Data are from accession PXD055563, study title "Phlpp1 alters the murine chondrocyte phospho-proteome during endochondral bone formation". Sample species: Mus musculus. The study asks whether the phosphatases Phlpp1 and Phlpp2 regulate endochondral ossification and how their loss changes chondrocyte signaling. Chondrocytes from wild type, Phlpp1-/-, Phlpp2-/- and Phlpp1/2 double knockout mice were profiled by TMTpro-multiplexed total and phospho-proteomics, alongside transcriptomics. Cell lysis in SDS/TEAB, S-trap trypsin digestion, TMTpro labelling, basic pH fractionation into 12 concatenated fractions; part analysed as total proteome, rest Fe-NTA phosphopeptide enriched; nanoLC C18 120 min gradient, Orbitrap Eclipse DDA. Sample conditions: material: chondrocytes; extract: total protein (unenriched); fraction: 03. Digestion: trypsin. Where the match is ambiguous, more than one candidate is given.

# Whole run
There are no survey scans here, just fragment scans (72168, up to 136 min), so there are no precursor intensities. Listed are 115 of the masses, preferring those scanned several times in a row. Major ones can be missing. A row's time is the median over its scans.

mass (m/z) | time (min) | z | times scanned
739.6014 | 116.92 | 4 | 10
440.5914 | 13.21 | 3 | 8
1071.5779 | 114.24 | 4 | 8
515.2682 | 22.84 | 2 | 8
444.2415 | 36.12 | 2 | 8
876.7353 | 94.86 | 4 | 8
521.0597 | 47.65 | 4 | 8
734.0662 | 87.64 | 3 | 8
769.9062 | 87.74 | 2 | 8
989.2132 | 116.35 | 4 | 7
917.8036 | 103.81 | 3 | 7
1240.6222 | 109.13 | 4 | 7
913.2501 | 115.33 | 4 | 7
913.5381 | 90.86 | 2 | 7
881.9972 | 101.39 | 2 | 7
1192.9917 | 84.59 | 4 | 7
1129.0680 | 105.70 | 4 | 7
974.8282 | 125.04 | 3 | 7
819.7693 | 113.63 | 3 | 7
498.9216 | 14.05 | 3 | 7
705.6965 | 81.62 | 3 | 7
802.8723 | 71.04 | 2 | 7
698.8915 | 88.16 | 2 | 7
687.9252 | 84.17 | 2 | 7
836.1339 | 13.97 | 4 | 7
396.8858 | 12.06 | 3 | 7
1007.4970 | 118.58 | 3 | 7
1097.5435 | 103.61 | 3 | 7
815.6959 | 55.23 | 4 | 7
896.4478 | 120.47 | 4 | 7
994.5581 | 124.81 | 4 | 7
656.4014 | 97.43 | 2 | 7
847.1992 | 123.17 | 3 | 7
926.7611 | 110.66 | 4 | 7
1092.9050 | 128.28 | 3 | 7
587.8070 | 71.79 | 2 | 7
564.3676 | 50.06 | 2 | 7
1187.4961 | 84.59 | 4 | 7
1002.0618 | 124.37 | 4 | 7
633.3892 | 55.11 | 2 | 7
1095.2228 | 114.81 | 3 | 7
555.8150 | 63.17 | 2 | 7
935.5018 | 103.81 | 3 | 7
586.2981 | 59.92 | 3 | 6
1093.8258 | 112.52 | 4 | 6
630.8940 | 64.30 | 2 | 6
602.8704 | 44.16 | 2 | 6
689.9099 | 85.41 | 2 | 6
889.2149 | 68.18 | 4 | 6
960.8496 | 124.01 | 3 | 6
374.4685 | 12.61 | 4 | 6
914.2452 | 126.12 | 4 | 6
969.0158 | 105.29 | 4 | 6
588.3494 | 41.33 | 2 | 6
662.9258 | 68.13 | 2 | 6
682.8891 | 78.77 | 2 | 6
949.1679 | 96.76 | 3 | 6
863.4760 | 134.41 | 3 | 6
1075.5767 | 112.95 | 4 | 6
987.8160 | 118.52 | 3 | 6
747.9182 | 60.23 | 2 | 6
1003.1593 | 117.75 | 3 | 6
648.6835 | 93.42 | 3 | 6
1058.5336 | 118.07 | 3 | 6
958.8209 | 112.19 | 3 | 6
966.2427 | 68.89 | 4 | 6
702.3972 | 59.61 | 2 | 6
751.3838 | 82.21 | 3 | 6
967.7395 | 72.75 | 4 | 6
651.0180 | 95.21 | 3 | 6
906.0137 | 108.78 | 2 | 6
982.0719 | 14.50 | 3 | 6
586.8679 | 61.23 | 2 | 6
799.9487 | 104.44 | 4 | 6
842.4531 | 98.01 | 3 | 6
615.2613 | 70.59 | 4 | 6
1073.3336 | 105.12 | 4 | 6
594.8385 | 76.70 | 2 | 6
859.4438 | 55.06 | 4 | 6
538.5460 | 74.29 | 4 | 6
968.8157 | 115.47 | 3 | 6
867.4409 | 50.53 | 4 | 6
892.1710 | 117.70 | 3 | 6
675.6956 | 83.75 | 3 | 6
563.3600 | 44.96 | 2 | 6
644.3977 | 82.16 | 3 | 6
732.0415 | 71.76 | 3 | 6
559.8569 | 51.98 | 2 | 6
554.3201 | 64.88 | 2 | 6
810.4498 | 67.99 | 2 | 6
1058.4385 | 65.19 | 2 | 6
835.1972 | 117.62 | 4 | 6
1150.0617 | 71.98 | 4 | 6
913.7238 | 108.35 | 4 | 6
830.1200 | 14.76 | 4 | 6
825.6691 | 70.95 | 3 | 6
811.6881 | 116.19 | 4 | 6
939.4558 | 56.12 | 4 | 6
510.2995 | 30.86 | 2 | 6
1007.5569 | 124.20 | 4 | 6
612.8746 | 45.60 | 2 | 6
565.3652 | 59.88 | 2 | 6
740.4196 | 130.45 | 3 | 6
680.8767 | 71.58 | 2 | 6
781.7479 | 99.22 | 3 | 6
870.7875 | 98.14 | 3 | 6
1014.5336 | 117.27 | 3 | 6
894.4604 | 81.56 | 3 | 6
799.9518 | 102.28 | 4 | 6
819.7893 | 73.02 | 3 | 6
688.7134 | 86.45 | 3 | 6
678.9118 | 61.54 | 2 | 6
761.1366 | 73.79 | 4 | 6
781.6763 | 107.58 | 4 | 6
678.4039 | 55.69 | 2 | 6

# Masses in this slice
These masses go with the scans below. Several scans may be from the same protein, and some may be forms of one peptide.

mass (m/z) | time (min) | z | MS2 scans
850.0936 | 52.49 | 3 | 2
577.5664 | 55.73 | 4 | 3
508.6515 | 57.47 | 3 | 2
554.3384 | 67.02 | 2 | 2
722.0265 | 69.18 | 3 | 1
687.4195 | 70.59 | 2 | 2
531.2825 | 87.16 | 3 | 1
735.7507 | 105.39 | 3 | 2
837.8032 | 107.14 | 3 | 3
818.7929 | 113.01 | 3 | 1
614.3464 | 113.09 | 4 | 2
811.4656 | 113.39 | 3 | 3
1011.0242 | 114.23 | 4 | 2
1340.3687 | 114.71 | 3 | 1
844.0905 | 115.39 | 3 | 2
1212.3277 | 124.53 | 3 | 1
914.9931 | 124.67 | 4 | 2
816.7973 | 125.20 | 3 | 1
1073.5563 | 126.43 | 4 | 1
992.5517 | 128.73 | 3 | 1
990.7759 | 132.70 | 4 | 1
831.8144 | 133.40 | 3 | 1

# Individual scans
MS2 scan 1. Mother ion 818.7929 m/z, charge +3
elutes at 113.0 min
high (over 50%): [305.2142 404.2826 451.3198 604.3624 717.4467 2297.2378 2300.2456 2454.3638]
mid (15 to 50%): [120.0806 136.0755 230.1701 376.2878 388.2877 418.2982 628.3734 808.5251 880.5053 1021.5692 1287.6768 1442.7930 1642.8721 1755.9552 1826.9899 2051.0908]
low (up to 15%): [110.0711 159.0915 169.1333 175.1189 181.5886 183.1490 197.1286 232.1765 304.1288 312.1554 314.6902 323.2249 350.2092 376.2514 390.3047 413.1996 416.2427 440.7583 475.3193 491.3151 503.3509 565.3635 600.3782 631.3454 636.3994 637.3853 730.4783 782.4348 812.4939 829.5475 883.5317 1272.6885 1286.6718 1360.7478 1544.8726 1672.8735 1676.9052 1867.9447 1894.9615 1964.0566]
Interpreted peaks: none made
Match: unknown

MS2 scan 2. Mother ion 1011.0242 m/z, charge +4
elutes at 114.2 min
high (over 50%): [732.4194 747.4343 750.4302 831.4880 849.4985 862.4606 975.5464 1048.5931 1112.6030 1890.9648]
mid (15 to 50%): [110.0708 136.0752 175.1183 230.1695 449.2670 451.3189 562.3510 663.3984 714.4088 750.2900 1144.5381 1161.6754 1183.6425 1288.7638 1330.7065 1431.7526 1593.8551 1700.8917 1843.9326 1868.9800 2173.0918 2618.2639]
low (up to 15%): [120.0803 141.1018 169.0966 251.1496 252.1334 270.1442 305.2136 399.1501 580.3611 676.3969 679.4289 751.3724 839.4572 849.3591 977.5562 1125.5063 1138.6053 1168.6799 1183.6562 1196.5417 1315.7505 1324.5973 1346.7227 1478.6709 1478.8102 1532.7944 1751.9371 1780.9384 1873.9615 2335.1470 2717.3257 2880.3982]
Interpreted peaks: 175.1183 is y1 +R, 676.3969 is y6, 747.4343 is y7 +A, 862.4606 is y8 +D, 975.5464 is y9 +L, 1112.6030 is y10 +H, 1183.6425 is y11 +A, 1330.7065 is y12 +F, 1431.7526 is y13 +T, 1532.7944 is y14 +T, 1700.8917 is y16 +PA, 1868.9800 is y18 +PA, 2335.1470 is y22, 2618.2639 is y25 +PAD, 2717.3257 is y26 +V, 2880.3982 is y27 +Y, 449.2670 is b2 +(+304.21)-GS, 562.3510 is b3 +I, 663.3984 is b4 +T, 750.4302 is b5 +S, 849.4985 is b6 +V, 977.5562 is b7 +Q, 1048.5931 is b8 +A, 1161.6754 is b9 +I, 1843.9326 is b15, 2173.0918 is b18 +LTD, 732.4194 is b5-H2O, 831.4880 is b6-H2O, 141.1018 is PA-CO internal, 169.0966 is PA internal, 251.1496 is HL internal, 252.1334 is PAT-H2O internal, 270.1442 is PAT internal, 110.0708 is immonium H, 120.0803 is immonium F, 136.0752 is immonium Y, 305.2136 is cleaved tag
Match: (+304.21)-GSITSVQAIYVPADDLTDPAPATTFAHLDATTVLSR with a sodium ion in place of a proton (+21.982 Da) (unlocalised)
Confidence: good, 90%
Protein: ATP synthase F(1) complex catalytic subunit beta, mitochondrial (Atp5f1b, P56480)

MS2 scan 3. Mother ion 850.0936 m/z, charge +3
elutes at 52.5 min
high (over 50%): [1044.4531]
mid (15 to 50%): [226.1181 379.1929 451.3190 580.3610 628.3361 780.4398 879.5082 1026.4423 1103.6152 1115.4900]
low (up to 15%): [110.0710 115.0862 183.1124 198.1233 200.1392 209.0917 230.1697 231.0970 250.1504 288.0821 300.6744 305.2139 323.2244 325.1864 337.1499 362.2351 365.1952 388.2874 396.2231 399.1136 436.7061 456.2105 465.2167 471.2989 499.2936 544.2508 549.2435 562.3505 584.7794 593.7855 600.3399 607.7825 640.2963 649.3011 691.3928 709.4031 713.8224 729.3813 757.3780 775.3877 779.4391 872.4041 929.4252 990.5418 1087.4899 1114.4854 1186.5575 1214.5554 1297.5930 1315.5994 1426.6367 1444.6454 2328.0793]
Interpreted peaks: 451.3190 is y1 +K(+304.21), 580.3610 is y2 +E, 709.4031 is y3 +E, 780.4398 is y4 +A, 879.5082 is y5 +V, 362.2351 is b1 +(+304.21)-G, 499.2936 is b2 +H, 250.1504 is b2++, 628.3361 is b3 +E, 757.3780 is b4 +E, 379.1929 is b4++, 872.4041 is b5 +N(+0.98), 436.7061 is b5++, 929.4252 is b6 +G, 465.2167 is b6++, 1044.4531 is b7 +D, 1115.4900 is b8 +A, 1214.5554 is b9 +V, 607.7825 is b9++, 1315.5994 is b10 +T, 1444.6454 is b11 +E, 562.3505 is y2-H2O, 691.3928 is y3-H2O, 990.5418 is y6-NH3, 456.2105 is b6-H2O++, 1026.4423 is b7-H2O, 549.2435 is b8-H2O++, 1297.5930 is b10-H2O, 649.3011 is b10-H2O++, 1426.6367 is b11-H2O, 713.8224 is b11-H2O++, 471.2989 is a2, 600.3399 is a3, 729.3813 is a4, 1087.4899 is a8, 1186.5575 is a9, 198.1233 is PQ-CO internal, 226.1181 is PQ internal, 231.0970 is TE internal, 288.0821 is N(+0.98)GD internal, 325.1864 is PQV internal, 396.2231 is PQVA internal, 110.0710 is immonium H, 305.2139 is cleaved tag
Match: (+304.21)-GHEEN(+0.98)GDAVTEPQVAEEK(+304.21)
Confidence: firm, 99%
Protein: ATP-binding cassette sub-family F member 2 (Abcf2, Q99LE6)

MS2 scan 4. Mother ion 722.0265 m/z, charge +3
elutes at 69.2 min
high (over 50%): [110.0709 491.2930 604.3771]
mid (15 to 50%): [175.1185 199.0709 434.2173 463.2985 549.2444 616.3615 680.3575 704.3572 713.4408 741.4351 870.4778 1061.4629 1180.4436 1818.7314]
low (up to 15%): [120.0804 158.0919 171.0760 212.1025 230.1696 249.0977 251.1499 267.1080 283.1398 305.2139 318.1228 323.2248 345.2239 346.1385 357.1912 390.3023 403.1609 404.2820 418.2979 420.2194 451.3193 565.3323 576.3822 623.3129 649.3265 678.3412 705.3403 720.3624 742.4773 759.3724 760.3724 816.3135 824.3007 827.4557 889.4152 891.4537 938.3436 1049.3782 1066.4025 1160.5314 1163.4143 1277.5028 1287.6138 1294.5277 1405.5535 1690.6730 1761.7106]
Interpreted peaks: 175.1185 is y1 +R, 345.2239 is y3 +VA, 623.3129 is y5 +YD, 760.3724 is y6 +H, 889.4152 is y7 +E, 1061.4629 is y9 +GN(+0.98), 1160.5314 is y10 +V, 418.2979 is b1 +(+304.21)-I, 565.3323 is b2 +M(+15.99), 680.3575 is b3 +D, 891.4537 is b5 +PN, 158.0919 is y1-NH3, 616.3615 is b3-CH4SO, 827.4557 is b5-CH4SO, 390.3023 is a1, 110.0709 is immonium H, 305.2139 is cleaved tag
Match: (+304.21)-IM(+15.99)DPNIVGN(+0.98)EHYDVAR
Confidence: firm, 98%
Protein: ATP synthase F(1) complex catalytic subunit beta, mitochondrial (Atp5f1b, P56480)

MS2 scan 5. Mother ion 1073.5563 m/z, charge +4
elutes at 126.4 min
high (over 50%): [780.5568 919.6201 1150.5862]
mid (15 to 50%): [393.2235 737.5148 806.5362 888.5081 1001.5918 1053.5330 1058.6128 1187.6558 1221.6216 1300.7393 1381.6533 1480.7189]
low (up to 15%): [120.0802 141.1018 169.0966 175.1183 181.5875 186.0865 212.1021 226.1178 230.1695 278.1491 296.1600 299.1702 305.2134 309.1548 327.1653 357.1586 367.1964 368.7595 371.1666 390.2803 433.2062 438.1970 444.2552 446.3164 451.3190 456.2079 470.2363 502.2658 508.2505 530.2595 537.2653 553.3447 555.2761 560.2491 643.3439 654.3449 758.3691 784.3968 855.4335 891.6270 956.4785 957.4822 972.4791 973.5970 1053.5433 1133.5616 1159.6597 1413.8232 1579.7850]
Interpreted peaks: 175.1183 is y1 +R, 393.2235 is y3 +FA, 508.2505 is y4 +D, 784.3968 is y6 +YI, 855.4335 is y7 +A, 956.4785 is y8 +T, 1053.5330 is y9 +P, 1150.5862 is y10 +P, 1221.6216 is y11 +A, 1381.6533 is y12 +C(+57.02), 1480.7189 is y13 +V, 1579.7850 is y14 +V, 737.5148 is b1 +(+304.21)-K(+304.21), 888.5081 is b2 +C(+47.98), 1001.5918 is b3 +L, 1058.6128 is b4 +G, 1187.6558 is b5 +E, 1300.7393 is b6 +L, 1413.8232 is b7 +I, 1133.5616 is y10-NH3, 973.5970 is a3, 1159.6597 is a5, 141.1018 is PA-CO internal, 169.0966 is PA internal, 186.0865 is NA internal, 226.1178 is PAG internal, 278.1491 is PPT-H2O internal, 296.1600 is PPT internal, 299.1702 is LNA internal, 327.1653 is PAGT internal, 367.1964 is APPT internal, 371.1666 is NAAN internal, 433.2062 is PTAY internal, 456.2079 is PAGTE internal, 530.2595 is PPTAY internal, 555.2761 is PAGTEV internal, 643.3439 is PPTAYI internal, 120.0802 is immonium F, 305.2134 is cleaved tag, 957.4822 is y8 iso1
Match: (+304.21)-K(+304.21)C(+47.98)LGELIC(+57.02)TLNAANVPAGTEVVC(+57.02)APPTAYIDFAR
Confidence: good, 90%
Protein: Triosephosphate isomerase (Tpi1, P17751)

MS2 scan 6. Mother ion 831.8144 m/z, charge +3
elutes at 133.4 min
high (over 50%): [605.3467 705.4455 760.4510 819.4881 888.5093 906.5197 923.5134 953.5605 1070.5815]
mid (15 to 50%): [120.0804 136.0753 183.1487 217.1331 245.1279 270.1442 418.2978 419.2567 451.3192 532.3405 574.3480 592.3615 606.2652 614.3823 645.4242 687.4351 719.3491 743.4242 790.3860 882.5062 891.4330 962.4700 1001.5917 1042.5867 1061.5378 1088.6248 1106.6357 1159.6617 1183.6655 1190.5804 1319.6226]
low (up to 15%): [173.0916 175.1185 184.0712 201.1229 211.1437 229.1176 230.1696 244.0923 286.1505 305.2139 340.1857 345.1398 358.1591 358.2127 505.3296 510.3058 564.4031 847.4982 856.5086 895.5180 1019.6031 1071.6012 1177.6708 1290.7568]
Interpreted peaks: 451.3192 is y1 +K(+304.21), 614.3823 is y2 +Y, 743.4242 is y3 +E, 856.5086 is y4 +L, 953.5605 is y5 +P, 419.2567 is b1 +(+304.21)-N, 532.3405 is b2 +L, 645.4242 is b3 +I, 760.4510 is b4 +D, 923.5134 is b5 +Y, 1070.5815 is b6 +F, 1183.6655 is b7 +I, 895.5180 is a5, 1042.5867 is a6, 340.1857 is PLE internal, 358.2127 is FIP internal, 120.0804 is immonium F, 136.0753 is immonium Y, 305.2139 is cleaved tag
Match: (+304.21)-NLIDYFIPFLPLEYK(+304.21)
Confidence: firm, 99%
Protein: Torsin-1B (Tor1b, Q9ER41)

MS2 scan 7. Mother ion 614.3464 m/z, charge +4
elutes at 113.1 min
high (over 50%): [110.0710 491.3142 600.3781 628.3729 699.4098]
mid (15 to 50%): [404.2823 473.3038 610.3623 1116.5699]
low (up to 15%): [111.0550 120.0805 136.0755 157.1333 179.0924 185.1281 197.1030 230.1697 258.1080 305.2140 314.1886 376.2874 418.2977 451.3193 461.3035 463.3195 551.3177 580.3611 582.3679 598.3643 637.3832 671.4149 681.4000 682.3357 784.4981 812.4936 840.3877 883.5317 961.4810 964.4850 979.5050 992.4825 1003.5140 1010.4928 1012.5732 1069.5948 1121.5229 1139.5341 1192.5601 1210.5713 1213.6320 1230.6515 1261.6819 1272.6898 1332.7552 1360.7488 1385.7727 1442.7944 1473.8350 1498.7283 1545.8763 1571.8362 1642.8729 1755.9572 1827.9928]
Interpreted peaks: none made
Match: no reliable match

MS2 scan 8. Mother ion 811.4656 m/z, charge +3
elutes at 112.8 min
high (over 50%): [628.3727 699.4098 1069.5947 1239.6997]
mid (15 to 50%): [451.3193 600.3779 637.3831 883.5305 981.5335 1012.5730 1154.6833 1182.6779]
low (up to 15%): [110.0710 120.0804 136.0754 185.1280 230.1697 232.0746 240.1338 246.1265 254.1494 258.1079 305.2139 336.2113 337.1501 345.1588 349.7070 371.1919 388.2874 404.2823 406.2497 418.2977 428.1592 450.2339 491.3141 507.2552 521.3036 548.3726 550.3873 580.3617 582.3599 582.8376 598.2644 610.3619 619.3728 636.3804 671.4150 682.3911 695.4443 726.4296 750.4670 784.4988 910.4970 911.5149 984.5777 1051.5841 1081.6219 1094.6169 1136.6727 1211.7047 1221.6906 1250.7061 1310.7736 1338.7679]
Interpreted peaks: 451.3193 is y1 +K(+304.21), 580.3617 is y2 +E, 637.3831 is y3 +G, 750.4670 is y4 +I, 910.4970 is y5 +C(+57.02), 981.5335 is y6 +A, 1094.6169 is y7 +I, 1250.7061 is y9 +GV, 404.2823 is b1 +(+304.21)-V, 491.3141 is b2 +S, 628.3727 is b3 +H, 699.4098 is b4 +A, 883.5305 is b6 +LA, 1012.5730 is b7 +E, 1069.5947 is b8 +G, 1182.6779 is b9 +L, 1239.6997 is b10 +G, 1338.7679 is b11 +V, 726.4296 is b12++ +I, 619.3728 is y3-H2O, 610.3619 is b3-H2O, 1051.5841 is b8-H2O, 582.8376 is b9-H2O++, 1221.6906 is b10-H2O, 600.3779 is a3, 671.4150 is a4, 984.5777 is a7, 1154.6833 is a9, 1211.7047 is a10, 1310.7736 is a11, 185.1280 is AL internal, 232.0746 is AC(+57.02) internal, 258.1079 is AEG internal, 345.1588 is IAC(+57.02) internal, 371.1919 is LAEG internal, 110.0710 is immonium H, 305.2139 is cleaved tag
Match: (+304.21)-VSHALAEGLGVIAC(+57.02)IGEK(+304.21)
Confidence: firm, 99%
Protein: Triosephosphate isomerase (Tpi1, P17751)

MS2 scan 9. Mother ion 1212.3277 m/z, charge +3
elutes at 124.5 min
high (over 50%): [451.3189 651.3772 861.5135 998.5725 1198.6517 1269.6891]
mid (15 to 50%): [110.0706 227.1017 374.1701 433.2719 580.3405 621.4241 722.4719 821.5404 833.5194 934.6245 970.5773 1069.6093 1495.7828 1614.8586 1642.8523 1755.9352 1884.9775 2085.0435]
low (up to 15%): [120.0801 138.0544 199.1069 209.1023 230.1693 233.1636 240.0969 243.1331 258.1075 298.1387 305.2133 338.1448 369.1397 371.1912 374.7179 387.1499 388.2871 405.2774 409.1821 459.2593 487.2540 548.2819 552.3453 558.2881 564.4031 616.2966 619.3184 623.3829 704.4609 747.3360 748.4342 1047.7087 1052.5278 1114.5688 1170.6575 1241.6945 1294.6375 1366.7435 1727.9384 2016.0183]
Interpreted peaks: 451.3189 is y1 +K(+304.21), 564.4031 is y2 +I, 621.4241 is y3 +G, 722.4719 is y4 +T, 821.5404 is y5 +V, 934.6245 is y6 +L, 1047.7087 is y7 +I, 433.2719 is b1 +(+304.21)-Q, 580.3405 is b2 +F, 651.3772 is b3 +A, 748.4342 is b4 +P, 861.5135 is b5 +I, 998.5725 is b6 +H, 1069.6093 is b7 +A, 1198.6517 is b8 +E, 1269.6891 is b9 +A, 1366.7435 is b10 +P, 1495.7828 is b11 +E, 1642.8523 is b12 +F, 1755.9352 is b13 +I, 1884.9775 is b14 +E, 2016.0183 is b15 +M, 1294.6375 is b20++, 704.4609 is y4-H2O, 2085.0435 is b16-H2O, 405.2774 is a1, 552.3453 is a2, 623.3829 is a3, 833.5194 is a5, 970.5773 is a6, 1170.6575 is a8, 1241.6945 is a9, 1614.8586 is a12, 1727.9384 is a13, 199.1069 is PE-CO internal, 209.1023 is HA internal, 227.1017 is PE internal, 240.0969 is EQ-H2O internal, 243.1331 is IE internal, 258.1075 is EQ internal, 298.1387 is EAP internal, 338.1448 is HAE internal, 369.1397 is EQE-H2O internal, 371.1912 is QEI internal, 374.1701 is PEF internal, 387.1499 is EQE internal, 409.1821 is HAEA internal, 487.2540 is PEFI internal, 548.2819 is PIHAE internal, 616.2966 is PEFIE internal, 619.3184 is PIHAEA internal, 747.3360 is PEFIEM internal, 110.0706 is immonium H, 120.0801 is immonium F, 305.2133 is cleaved tag
Match: (+304.21)-QFAPIHAEAPEFIEMSVEQEILVTGIK(+304.21)
Confidence: firm, 99%
Protein: ATP synthase F(1) complex catalytic subunit beta, mitochondrial (Atp5f1b, P56480)

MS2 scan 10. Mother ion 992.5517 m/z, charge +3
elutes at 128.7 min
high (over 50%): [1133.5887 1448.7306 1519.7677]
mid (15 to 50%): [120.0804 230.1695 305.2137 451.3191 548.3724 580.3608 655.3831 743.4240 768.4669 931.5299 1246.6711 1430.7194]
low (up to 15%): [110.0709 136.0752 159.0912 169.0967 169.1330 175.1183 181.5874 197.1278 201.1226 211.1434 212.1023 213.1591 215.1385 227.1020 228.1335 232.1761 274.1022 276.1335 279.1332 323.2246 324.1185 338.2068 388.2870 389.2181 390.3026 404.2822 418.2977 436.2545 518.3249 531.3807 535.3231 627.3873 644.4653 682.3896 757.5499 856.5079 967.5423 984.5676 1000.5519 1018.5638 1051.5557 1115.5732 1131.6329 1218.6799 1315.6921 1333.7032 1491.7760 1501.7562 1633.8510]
Interpreted peaks: 451.3191 is y1 +K(+304.21), 580.3608 is y2 +E, 743.4240 is y3 +Y, 856.5079 is y4 +L, 984.5676 is y5 +Q, 1131.6329 is y6 +F, 404.2822 is b1 +(+304.21)-V, 518.3249 is b2 +N, 655.3831 is b3 +H, 768.4669 is b4 +L, 931.5299 is b5 +Y, 1018.5638 is b6 +S, 1133.5887 is b7 +D, 1246.6711 is b8 +L, 1333.7032 is b9 +S, 1448.7306 is b10 +D, 1519.7677 is b11 +A, 967.5423 is y5-NH3, 1000.5519 is b6-H2O, 1115.5732 is b7-H2O, 1315.6921 is b9-H2O, 1430.7194 is b10-H2O, 1501.7562 is b11-H2O, 1051.5557 is b16-H2O++, 627.3873 is a3, 1218.6799 is a8, 1491.7760 is a11, 201.1226 is LS internal, 213.1591 is LV internal, 274.1022 is SDA internal, 276.1335 is FQ internal, 389.2181 is IFQ internal, 110.0709 is immonium H, 120.0804 is immonium F, 136.0752 is immonium Y, 305.2137 is cleaved tag
Match: (+304.21)-VNHLYSDLSDALVIFQLYEK(+304.21)
Confidence: firm, 99%
Protein: Plastin-2 (Lcp1, Q61233)

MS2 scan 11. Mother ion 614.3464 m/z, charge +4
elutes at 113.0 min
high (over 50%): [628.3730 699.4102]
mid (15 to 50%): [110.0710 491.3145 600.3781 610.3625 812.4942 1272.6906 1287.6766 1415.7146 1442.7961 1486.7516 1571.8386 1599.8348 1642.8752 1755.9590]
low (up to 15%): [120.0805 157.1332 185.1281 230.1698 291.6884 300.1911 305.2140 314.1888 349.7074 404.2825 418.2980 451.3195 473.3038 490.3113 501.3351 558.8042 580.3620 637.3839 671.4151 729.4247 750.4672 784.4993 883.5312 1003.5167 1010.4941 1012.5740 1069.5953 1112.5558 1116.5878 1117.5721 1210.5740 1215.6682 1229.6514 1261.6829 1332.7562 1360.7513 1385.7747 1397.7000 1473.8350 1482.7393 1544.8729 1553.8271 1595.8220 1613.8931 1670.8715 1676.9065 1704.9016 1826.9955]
Interpreted peaks: none made
Match: no reliable match

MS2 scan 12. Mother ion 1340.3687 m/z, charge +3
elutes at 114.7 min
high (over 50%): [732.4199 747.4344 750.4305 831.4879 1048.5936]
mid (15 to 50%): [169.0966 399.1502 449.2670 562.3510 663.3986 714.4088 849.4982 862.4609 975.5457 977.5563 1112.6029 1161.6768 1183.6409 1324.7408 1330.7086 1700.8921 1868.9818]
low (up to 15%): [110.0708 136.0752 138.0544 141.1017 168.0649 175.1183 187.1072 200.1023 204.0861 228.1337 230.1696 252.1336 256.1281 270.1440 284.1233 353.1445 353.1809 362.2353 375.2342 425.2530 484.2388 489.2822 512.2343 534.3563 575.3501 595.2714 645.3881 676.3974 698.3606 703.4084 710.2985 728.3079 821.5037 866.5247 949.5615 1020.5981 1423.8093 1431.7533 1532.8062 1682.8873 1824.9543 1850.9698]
Against scan 2, this peptide measures about 21.98 Da lighter. The peaks in common include scan 2's y9, y10, y11, y12, y13, y14, y16 and y18.
Interpreted peaks: 175.1183 is y1 +R, 375.2342 is y3 +LS, 575.3501 is y5 +TV, 676.3974 is y6 +T, 747.4344 is y7 +A, 862.4609 is y8 +D, 975.5457 is y9 +L, 1112.6029 is y10 +H, 1183.6409 is y11 +A, 1330.7086 is y12 +F, 1431.7533 is y13 +T, 1532.8062 is y14 +T, 1700.8921 is y16 +PA, 1868.9818 is y18 +PA, 362.2353 is b1 +(+304.21)-G, 449.2670 is b2 +S, 562.3510 is b3 +I, 663.3986 is b4 +T, 750.4305 is b5 +S, 849.4982 is b6 +V, 977.5563 is b7 +Q, 1048.5936 is b8 +A, 1161.6768 is b9 +I, 1324.7408 is b10 +Y, 1423.8093 is b11 +V, 1682.8873 is y16-H2O, 1850.9698 is y18-H2O, 645.3881 is b4-H2O, 732.4199 is b5-H2O, 831.4879 is b6-H2O, 534.3563 is a3, 821.5037 is a6, 949.5615 is a7, 1020.5981 is a8, 141.1017 is PA-CO internal, 169.0966 is PA internal, 187.1072 is SV internal, 200.1023 is QA internal, 228.1337 is VQ internal, 252.1336 is PAT-H2O internal, 270.1440 is PAT internal, 284.1233 is PAD internal, 399.1502 is PADD internal, 512.2343 is PADDL internal, 110.0708 is immonium H, 136.0752 is immonium Y
Match: (+304.21)-GSITSVQAIYVPADDLTDPAPATTFAHLDATTVLSR
Confidence: firm, 99%
Protein: ATP synthase F(1) complex catalytic subunit beta, mitochondrial (Atp5f1b, P56480)

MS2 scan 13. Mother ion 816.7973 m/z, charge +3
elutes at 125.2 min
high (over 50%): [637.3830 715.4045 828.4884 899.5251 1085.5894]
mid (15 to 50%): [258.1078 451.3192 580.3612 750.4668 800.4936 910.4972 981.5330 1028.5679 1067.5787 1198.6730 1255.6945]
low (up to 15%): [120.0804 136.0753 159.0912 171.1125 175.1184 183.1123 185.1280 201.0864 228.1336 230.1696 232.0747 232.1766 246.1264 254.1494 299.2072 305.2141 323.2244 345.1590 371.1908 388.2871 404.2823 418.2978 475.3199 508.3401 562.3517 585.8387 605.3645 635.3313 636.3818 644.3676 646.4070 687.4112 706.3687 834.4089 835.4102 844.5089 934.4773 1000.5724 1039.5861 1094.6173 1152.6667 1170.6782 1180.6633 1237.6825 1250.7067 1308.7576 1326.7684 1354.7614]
Compared with scan 8, the neutral mass is about 16.00 Da heavier. Recurring here: scan 8's y1, y2, y3, y4, y5, y6, y7 and y9. Moved by the same mass: that scan's b3 to 644.3676, b4 to 715.4045, b6 to 899.5251, b7 to 1028.5679, b8 to 1085.5894.
Interpreted peaks: 451.3192 is y1 +K(+304.21), 580.3612 is y2 +E, 637.3830 is y3 +G, 750.4668 is y4 +I, 910.4972 is y5 +C(+57.02), 981.5330 is y6 +A, 1094.6173 is y7 +I, 1250.7067 is y9 +GV, 404.2823 is b1 +(+304.21)-V, 644.3676 is b3 +SH(+15.99), 715.4045 is b4 +A, 828.4884 is b5 +L, 899.5251 is b6 +A, 1028.5679 is b7 +E, 1085.5894 is b8 +G, 1198.6730 is b9 +L, 1255.6945 is b10 +G, 1354.7614 is b11 +V, 562.3517 is y2-H2O, 1067.5787 is b8-H2O, 1180.6633 is b9-H2O, 1237.6825 is b10-H2O, 687.4112 is a4, 800.4936 is a5, 1000.5724 is a7, 1170.6782 is a9, 1326.7684 is a11, 171.1125 is GL internal, 185.1280 is AL internal, 201.0864 is AE internal, 228.1336 is GLG internal, 232.0747 is AC(+57.02) internal, 258.1078 is AEG internal, 345.1590 is IAC(+57.02) internal, 371.1908 is LAEG internal, 305.2141 is cleaved tag
Match: (+304.21)-VSH(+15.99)ALAEGLGVIAC(+57.02)IGEK(+304.21)
Confidence: fair, 75%
Alternative assignments: none of these [speculative, 25%]
Protein: Triosephosphate isomerase (Tpi1, P17751), if the peptide is right

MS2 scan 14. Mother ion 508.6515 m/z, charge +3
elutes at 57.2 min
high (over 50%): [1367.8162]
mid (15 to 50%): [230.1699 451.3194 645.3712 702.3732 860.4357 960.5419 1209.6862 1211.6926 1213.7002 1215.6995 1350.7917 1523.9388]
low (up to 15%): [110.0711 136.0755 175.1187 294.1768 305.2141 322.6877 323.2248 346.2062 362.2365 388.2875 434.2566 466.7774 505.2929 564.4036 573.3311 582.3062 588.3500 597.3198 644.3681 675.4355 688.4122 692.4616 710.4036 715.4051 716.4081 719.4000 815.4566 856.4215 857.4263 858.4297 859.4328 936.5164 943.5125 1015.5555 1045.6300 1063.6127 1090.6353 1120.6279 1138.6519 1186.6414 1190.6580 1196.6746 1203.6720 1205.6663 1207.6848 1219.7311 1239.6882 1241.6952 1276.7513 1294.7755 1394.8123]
Interpreted peaks: 451.3194 is y1 +K(+304.21), 564.4036 is y2 +L, 692.4616 is y3 +Q, 719.4000 is b3 +(+304.21)-REE, 960.5419 is b5 +IQ, 675.4355 is y3-NH3, 573.3311 is b2-NH3, 702.3732 is b3-NH3, 815.4566 is b4-NH3, 943.5125 is b5-NH3, 1523.9388 is precursor, 305.2141 is cleaved tag
Match: (+304.21)-REEIQLK(+304.21)
Confidence: good, 90%
Alternative assignments: (+304.21)-ERLEQIK(+304.21) [speculative, 5%]
More than one peptide fits the precursor and some of the fragments.
Protein: Torsin-1B (Tor1b, Q9ER41)

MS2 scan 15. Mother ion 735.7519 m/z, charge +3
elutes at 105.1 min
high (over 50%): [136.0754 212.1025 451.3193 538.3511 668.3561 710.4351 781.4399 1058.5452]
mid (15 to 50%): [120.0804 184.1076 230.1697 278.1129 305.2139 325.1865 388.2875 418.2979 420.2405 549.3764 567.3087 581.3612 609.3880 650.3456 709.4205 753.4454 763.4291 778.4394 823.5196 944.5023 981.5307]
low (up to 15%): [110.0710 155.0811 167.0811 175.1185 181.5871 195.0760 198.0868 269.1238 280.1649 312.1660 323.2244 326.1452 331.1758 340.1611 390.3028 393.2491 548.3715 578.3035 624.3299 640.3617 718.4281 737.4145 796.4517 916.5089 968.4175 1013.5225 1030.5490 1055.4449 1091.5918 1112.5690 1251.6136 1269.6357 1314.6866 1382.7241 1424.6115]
Interpreted peaks: 451.3193 is y1 +K(+304.21), 538.3511 is y2 +S, 609.3880 is y3 +A, 710.4351 is y4 +T, 823.5196 is y5 +L, 420.2405 is b1 +(+304.21)-D, 567.3087 is b2 +F, 668.3561 is b3 +T, 781.4399 is b4 +I, 944.5023 is b5 +Y, 1058.5452 is b6 +N, 1269.6357 is b8 +PN, 1382.7241 is b9 +L, 650.3456 is b3-H2O, 763.4291 is b4-H2O, 640.3617 is a3, 753.4454 is a4, 916.5089 is a5, 1030.5490 is a6, 184.1076 is NP-CO internal, 212.1025 is NP internal, 278.1129 is YN internal, 325.1865 is PNL internal, 326.1452 is NPN internal, 120.0804 is immonium F, 136.0754 is immonium Y, 305.2139 is cleaved tag
Match: (+304.21)-DFTIYNPNLLTASK(+304.21)
Confidence: firm, 99%
Protein: Vang-like protein 1 (Vangl1, Q80Z96)

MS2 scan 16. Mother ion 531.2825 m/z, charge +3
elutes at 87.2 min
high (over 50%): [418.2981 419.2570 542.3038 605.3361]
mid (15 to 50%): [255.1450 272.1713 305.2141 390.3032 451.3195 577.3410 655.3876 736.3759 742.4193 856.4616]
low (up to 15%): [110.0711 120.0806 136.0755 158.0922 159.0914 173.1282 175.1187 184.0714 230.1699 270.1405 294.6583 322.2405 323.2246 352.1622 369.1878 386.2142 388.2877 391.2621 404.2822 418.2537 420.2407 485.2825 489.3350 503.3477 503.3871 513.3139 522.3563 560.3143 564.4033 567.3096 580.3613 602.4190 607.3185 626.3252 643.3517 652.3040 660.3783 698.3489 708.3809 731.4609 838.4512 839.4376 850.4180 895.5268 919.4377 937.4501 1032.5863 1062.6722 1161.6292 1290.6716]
Interpreted peaks: 175.1187 is y1 +R, 272.1713 is y2 +P, 386.2142 is y3 +N, 485.2825 is y4 +V, 542.3038 is y5 +G, 655.3876 is y6 +L, 742.4193 is y7 +S, 856.4616 is y8 +N, 419.2570 is b1 +(+304.21)-N, 605.3361 is b2 +W, 736.3759 is b3 +M, 850.4180 is b4 +N, 937.4501 is b5 +S, 158.0922 is y1-NH3, 255.1450 is y2-NH3, 369.1878 is y3-NH3, 838.4512 is y8-H2O, 839.4376 is y8-NH3, 919.4377 is b5-H2O, 391.2621 is a1, 577.3410 is a2, 708.3809 is a3, 159.0914 is immonium W, 305.2141 is cleaved tag
Match: (+304.21)-NWMNSLGVNPR
Confidence: firm, 99%
Protein: Plastin-2 (Lcp1, Q61233)

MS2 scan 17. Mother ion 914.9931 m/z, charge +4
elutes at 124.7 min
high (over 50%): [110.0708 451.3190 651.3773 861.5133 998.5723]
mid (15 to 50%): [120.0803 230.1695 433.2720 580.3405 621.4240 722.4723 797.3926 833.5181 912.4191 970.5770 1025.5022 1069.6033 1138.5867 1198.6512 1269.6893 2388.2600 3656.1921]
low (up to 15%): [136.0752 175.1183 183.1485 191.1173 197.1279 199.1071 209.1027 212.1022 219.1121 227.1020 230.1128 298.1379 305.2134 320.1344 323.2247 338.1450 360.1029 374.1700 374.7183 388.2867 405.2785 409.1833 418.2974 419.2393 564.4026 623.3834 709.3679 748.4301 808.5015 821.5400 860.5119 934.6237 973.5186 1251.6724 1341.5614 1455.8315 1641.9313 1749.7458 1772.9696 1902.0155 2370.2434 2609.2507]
Compared with scan 9, the neutral mass is about 21.98 Da heavier. Recurring here: that scan's b8, b9, y1, y2, y3, y4, y5 and y6.
Interpreted peaks: 451.3190 is y1 +K(+304.21), 564.4026 is y2 +I, 621.4240 is y3 +G, 722.4723 is y4 +T, 821.5400 is y5 +V, 934.6237 is y6 +L, 1455.8315 is y10, 1641.9313 is y12 +SV, 1772.9696 is y13 +M, 1902.0155 is y14 +E, 2388.2600 is y18, 433.2720 is b1 +(+304.21)-Q, 580.3405 is b2 +F, 651.3773 is b3 +A, 748.4301 is b4 +P, 861.5133 is b5 +I, 998.5723 is b6 +H, 1069.6033 is b7 +A, 1198.6512 is b8 +E, 1269.6893 is b9 +A, 2370.2434 is y18-H2O, 1251.6724 is b9-H2O, 405.2785 is a1, 623.3834 is a3, 833.5181 is a5, 970.5770 is a6, 191.1173 is FA-CO internal, 199.1071 is PE-CO internal, 209.1027 is HA internal, 219.1121 is FA internal, 227.1020 is PE internal, 298.1379 is EAP internal, 320.1344 is HAE-H2O internal, 338.1450 is HAE internal, 374.1700 is PEF internal, 409.1833 is HAEA internal, 419.2393 is APIH internal, 110.0708 is immonium H, 120.0803 is immonium F, 305.2134 is cleaved tag
Match: (+304.21)-QFAPIHAEAPEFIEMSVEQEILVTGIK(+304.21) with a sodium ion in place of a proton (+21.982 Da); the site is not settled
Confidence: good, 90%
Protein: ATP synthase F(1) complex catalytic subunit beta, mitochondrial (Atp5f1b, P56480)

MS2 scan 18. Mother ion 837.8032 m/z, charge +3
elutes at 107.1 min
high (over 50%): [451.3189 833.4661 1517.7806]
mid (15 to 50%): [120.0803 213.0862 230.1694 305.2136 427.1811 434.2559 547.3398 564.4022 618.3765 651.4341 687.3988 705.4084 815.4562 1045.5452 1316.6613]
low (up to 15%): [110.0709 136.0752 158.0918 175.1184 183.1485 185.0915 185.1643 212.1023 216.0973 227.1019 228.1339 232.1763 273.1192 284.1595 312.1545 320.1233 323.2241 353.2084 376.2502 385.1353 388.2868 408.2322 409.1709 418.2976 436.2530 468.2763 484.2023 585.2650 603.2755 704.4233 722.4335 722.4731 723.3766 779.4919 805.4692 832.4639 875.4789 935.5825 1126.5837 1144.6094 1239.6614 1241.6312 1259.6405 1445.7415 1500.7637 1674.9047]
Interpreted peaks: 451.3189 is y1 +K(+304.21), 564.4022 is y2 +L, 651.4341 is y3 +S, 722.4731 is y4 +A, 779.4919 is y5 +G, 935.5825 is y7 +VG, 434.2559 is b1 +(+304.21)-E, 547.3398 is b2 +L, 618.3765 is b3 +A, 705.4084 is b4 +S, 833.4661 is b5 +Q, 1045.5452 is b7 +PD, 1144.6094 is b8 +V, 1259.6405 is b9 +D, 1316.6613 is b10 +G, 687.3988 is b4-H2O, 815.4562 is b5-H2O, 1241.6312 is b9-H2O, 805.4692 is a5, 185.0915 is PD-CO internal, 213.0862 is PD internal, 216.0973 is SQ internal, 273.1192 is GGAS internal, 312.1545 is PDV internal, 320.1233 is DGF internal, 427.1811 is PDVD internal, 484.2023 is PDVDG internal, 120.0803 is immonium F, 305.2136 is cleaved tag
Match: (+304.21)-ELASQPDVDGFLVGGASLK(+304.21)
Confidence: firm, 99%
Protein: Triosephosphate isomerase (Tpi1, P17751)

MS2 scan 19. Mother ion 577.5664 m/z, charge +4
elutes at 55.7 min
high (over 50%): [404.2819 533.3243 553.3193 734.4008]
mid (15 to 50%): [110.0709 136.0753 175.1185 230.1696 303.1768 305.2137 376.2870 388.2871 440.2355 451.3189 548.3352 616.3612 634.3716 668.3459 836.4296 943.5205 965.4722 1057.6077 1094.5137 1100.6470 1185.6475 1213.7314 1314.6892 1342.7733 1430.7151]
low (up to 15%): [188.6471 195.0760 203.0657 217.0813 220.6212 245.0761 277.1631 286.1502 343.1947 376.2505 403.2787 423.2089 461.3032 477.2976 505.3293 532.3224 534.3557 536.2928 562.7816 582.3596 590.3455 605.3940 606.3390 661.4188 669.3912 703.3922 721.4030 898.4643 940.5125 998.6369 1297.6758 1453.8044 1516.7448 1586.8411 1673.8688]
Interpreted peaks: 175.1185 is y1 +R, 303.1768 is y2 +Q, 440.2355 is y3 +H, 220.6212 is y3++, 553.3193 is y4 +L, 277.1631 is y4++, 668.3459 is y5 +D, 1100.6470 is y6 +K(+304.21), 1213.7314 is y7 +I, 1342.7733 is y8 +E, 1586.8411 is y10 +DE, 1673.8688 is y11 +S, 404.2819 is b1 +(+304.21)-V, 533.3243 is b2 +E, 634.3716 is b3 +T, 721.4030 is b4 +S, 836.4296 is b5 +D, 965.4722 is b6 +E, 1094.5137 is b7 +E, 286.1502 is y2-NH3, 423.2089 is y3-NH3, 536.2928 is y4-NH3, 1453.8044 is y9-H2O, 616.3612 is b3-H2O, 703.3922 is b4-H2O, 376.2870 is a1, 505.3293 is a2, 203.0657 is SD internal, 217.0813 is DE-CO internal, 245.0761 is DE internal, 548.3352 is K(+304.21)D internal, 661.4188 is IK(+304.21)D internal, 110.0709 is immonium H, 305.2137 is cleaved tag
Match: (+304.21)-VETSDEEIK(+304.21)DLHQR
Confidence: firm, 99%
Protein: Epoxide hydrolase 1 (Ephx1, Q9D379)

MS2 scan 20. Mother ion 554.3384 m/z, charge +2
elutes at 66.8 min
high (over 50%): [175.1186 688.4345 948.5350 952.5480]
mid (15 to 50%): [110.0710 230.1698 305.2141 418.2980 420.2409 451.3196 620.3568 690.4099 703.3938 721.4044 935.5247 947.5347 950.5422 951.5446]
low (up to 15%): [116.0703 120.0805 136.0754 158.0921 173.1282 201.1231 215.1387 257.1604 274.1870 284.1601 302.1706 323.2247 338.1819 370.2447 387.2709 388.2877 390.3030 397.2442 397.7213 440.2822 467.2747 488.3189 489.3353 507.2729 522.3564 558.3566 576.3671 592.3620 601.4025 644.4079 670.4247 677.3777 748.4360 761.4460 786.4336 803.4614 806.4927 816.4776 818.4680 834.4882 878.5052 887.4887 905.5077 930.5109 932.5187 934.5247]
Interpreted peaks: 175.1186 is y1 +R, 274.1870 is y2 +V, 387.2709 is y3 +L, 488.3189 is y4 +T, 601.4025 is y5 +L, 688.4345 is y6 +S, 420.2409 is b1 +(+304.21)-D, 507.2729 is b2 +S, 620.3568 is b3 +L, 721.4044 is b4 +T, 834.4882 is b5 +L, 158.0921 is y1-NH3, 257.1604 is y2-NH3, 370.2447 is y3-NH3, 670.4247 is y6-H2O, 703.3938 is b4-H2O, 816.4776 is b5-H2O, 592.3620 is a3, 806.4927 is a5, 284.1601 is SLT-H2O internal, 302.1706 is SLT internal, 305.2141 is cleaved tag
Match: (+304.21)-DSLTLVR
Confidence: firm, 99%
Protein: Tissue factor (F3, P20352)

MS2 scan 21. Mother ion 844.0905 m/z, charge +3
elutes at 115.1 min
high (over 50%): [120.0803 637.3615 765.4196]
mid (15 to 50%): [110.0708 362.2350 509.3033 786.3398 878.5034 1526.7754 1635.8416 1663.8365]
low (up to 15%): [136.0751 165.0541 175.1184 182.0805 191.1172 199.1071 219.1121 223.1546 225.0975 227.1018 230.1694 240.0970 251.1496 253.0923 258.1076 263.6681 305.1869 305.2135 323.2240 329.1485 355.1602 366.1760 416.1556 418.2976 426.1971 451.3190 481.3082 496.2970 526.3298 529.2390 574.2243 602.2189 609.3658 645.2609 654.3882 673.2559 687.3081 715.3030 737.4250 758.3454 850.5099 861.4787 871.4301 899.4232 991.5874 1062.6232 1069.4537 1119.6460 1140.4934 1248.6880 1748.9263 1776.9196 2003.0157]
Interpreted peaks: 182.0805 is y1 +Y, 329.1485 is y2 +F, 362.2350 is b1 +(+304.21)-G, 509.3033 is b2 +F, 637.3615 is b3 +Q, 765.4196 is b4 +Q, 878.5034 is b5 +I, 991.5874 is b6 +L, 1062.6232 is b7 +A, 1119.6460 is b8 +G, 1248.6880 is b9 +E, 1526.7754 is b11 +YD, 1663.8365 is b12 +H, 1776.9196 is b13 +L, 2003.0157 is b15 +PE, 861.4787 is b5-NH3, 481.3082 is a2, 609.3658 is a3, 737.4250 is a4, 850.5099 is a5, 1635.8416 is a12, 1748.9263 is a13, 191.1172 is AF-CO internal, 199.1071 is PE-CO internal, 219.1121 is AF internal, 223.1546 is HL-CO internal, 225.0975 is DH-CO internal, 227.1018 is PE internal, 240.0970 is EQ-H2O internal, 251.1496 is HL internal, 253.0923 is DH internal, 258.1076 is EQ internal, 355.1602 is PEQ internal, 366.1760 is DHL internal, 416.1556 is YDH internal, 426.1971 is PEQA internal, 529.2390 is YDHL internal, 110.0708 is immonium H, 120.0803 is immonium F, 136.0751 is immonium Y, 305.2135 is cleaved tag
Match: (+304.21)-GFQQILAGEYDHLPEQAFY
Confidence: firm, 99%
Protein: ATP synthase F(1) complex catalytic subunit beta, mitochondrial (Atp5f1b, P56480)

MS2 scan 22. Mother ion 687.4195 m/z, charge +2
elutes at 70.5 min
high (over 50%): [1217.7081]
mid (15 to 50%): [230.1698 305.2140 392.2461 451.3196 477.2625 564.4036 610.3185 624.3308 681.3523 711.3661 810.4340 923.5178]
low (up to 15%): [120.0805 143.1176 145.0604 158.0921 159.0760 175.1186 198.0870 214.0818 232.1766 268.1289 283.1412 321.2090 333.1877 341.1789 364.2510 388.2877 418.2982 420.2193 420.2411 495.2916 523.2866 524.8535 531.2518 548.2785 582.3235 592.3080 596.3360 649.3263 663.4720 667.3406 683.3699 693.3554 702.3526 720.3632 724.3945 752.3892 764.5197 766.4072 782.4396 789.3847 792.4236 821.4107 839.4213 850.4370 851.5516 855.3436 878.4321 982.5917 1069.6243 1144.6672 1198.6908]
Interpreted peaks: 451.3196 is y1 +K(+304.21), 564.4036 is y2 +L, 663.4720 is y3 +V, 764.5197 is y4 +T, 851.5516 is y5 +S, 982.5917 is y6 +M, 392.2461 is b1 +(+304.21)-S, 523.2866 is b2 +M, 610.3185 is b3 +S, 711.3661 is b4 +T, 810.4340 is b5 +V, 923.5178 is b6 +L, 592.3080 is b3-H2O, 693.3554 is b4-H2O, 792.4236 is b5-H2O, 364.2510 is a1, 495.2916 is a2, 582.3235 is a3, 683.3699 is a4, 782.4396 is a5, 305.2140 is cleaved tag
Match: (+304.21)-SMSTVLK(+304.21)
Confidence: fair, 80%
Alternative assignments: (+304.21)-SMSTVIK(+304.21) [speculative, 20%]
The sequence fits with Ile and with Leu.
Protein: Plasma membrane calcium-transporting ATPase 1 (Atp2b1, G5E829) (or a close relative)

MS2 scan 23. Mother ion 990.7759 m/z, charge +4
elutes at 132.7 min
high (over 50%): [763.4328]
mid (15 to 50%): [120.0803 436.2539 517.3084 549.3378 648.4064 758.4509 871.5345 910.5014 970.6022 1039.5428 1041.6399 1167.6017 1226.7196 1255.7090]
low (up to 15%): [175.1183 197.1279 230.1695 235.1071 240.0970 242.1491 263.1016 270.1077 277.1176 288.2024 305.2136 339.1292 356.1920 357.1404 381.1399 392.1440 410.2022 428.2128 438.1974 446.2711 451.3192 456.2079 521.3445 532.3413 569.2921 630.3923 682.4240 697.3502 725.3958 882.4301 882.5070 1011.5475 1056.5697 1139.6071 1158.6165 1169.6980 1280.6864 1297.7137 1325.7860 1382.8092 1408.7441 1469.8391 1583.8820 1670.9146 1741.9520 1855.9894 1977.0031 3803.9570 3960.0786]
Interpreted peaks: 175.1183 is y1 +R, 288.2024 is y2 +L, 446.2711 is y4 +SA, 517.3084 is y5 +A, 630.3923 is y6 +I, 758.4509 is y7 +Q, 871.5345 is y8 +I, 970.6022 is y9 +V, 1041.6399 is y10 +A, 1169.6980 is y11 +Q, 1226.7196 is y12 +G, 1325.7860 is y13 +V, 1382.8092 is y14 +G, 1469.8391 is y15 +S, 1583.8820 is y16 +N, 1670.9146 is y17 +S, 1741.9520 is y18 +A, 1855.9894 is y19 +N, 436.2539 is b1 +(+304.21)-M, 549.3378 is b2 +L, 648.4064 is b3 +V, 763.4328 is b4 +D, 910.5014 is b5 +F, 1039.5428 is b6 +E, 1167.6017 is b7 +Q, 1280.6864 is b8 +L, 1408.7441 is b9 +Q, 521.3445 is a2, 882.5070 is a5, 1011.5475 is a6, 1139.6071 is a7, 3960.0786 is precursor, 235.1071 is DF-CO internal, 242.1491 is QL internal, 263.1016 is DF internal, 270.1077 is PGD internal, 277.1176 is FE internal, 356.1920 is IQN internal, 357.1404 is PGDS internal, 392.1440 is DFE internal, 456.2079 is PGDSV internal, 569.2921 is PGDSVI internal, 120.0803 is immonium F, 305.2136 is cleaved tag
Match: (+304.21)-MLVDFEQLQPGDSVIQNASNSGVGQAVIQIASALR
Confidence: firm, 99%
Protein: Enoyl-[acyl-carrier-protein] reductase, mitochondrial (Mecr, Q9DCS3)

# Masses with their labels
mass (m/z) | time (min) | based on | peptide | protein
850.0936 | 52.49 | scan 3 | (+304.21)-GHEEN(+0.98)GDAVTEPQVAEEK(+304.21) | Abcf2
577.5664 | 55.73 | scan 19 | (+304.21)-VETSDEEIK(+304.21)DLHQR | Ephx1
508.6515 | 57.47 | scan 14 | (+304.21)-REEIQLK(+304.21) | Tor1b
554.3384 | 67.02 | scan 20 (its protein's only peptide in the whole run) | (+304.21)-DSLTLVR | F3 (rests on one peptide)
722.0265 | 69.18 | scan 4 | (+304.21)-IM(+15.99)DPNIVGN(+0.98)EHYDVAR | Atp5f1b
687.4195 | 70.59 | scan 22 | (+304.21)-SMSTVLK(+304.21) (I or L uncertain) | Atp2b1 (or a close relative)
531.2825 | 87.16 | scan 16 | (+304.21)-NWMNSLGVNPR | Lcp1
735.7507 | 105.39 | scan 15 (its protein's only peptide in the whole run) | (+304.21)-DFTIYNPNLLTASK(+304.21) | Vangl1 (rests on one peptide)
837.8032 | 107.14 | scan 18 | (+304.21)-ELASQPDVDGFLVGGASLK(+304.21) | Tpi1
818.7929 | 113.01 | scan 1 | no label | -
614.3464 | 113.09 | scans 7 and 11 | no label | -
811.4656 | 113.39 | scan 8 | (+304.21)-VSHALAEGLGVIAC(+57.02)IGEK(+304.21) | Tpi1
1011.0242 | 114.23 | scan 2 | (+304.21)-GSITSVQAIYVPADDLTDPAPATTFAHLDATTVLSR with a sodium ion in place of a proton (+21.982 Da); the site is not settled | Atp5f1b
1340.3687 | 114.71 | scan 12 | (+304.21)-GSITSVQAIYVPADDLTDPAPATTFAHLDATTVLSR | Atp5f1b
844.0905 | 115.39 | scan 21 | (+304.21)-GFQQILAGEYDHLPEQAFY | Atp5f1b
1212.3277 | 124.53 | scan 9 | (+304.21)-QFAPIHAEAPEFIEMSVEQEILVTGIK(+304.21) | Atp5f1b
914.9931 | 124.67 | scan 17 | (+304.21)-QFAPIHAEAPEFIEMSVEQEILVTGIK(+304.21) with a sodium ion in place of a proton (+21.982 Da) (unlocalised) | Atp5f1b
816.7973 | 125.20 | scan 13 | (+304.21)-VSH(+15.99)ALAEGLGVIAC(+57.02)IGEK(+304.21) (uncertain) | Tpi1, if the peptide is right
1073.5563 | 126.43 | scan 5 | (+304.21)-K(+304.21)C(+47.98)LGELIC(+57.02)TLNAANVPAGTEVVC(+57.02)APPTAYIDFAR | Tpi1
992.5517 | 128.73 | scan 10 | (+304.21)-VNHLYSDLSDALVIFQLYEK(+304.21) | Lcp1
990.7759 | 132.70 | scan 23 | (+304.21)-MLVDFEQLQPGDSVIQNASNSGVGQAVIQIASALR | Mecr
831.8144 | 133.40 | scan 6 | (+304.21)-NLIDYFIPFLPLEYK(+304.21) | Tor1b

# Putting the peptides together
- Scans 2, 4, 9, 12, 17 and 21: 4 peptides of ATP synthase F(1) complex catalytic subunit beta, mitochondrial (Atp5f1b, P56480). These scans cover residues 162-188, 352-387, 407-422 and 490-508 of its 529 residues.
- Scans 5, 8 and 18: 3 peptides of Triosephosphate isomerase (Tpi1, P17751). These scans cover residues 20-53, 114-131 and 220-238 of its 249 residues. Scan 13 may belong here too.
- Scans 6 and 14: 2 peptides of Torsin-1B (Tor1b, Q9ER41). These scans cover residues 235-241 and 268-282 of its 336 residues.
- Scans 10 and 16: 2 peptides of Plastin-2 (Lcp1, Q61233). These scans cover residues 402-432 of its 627 residues.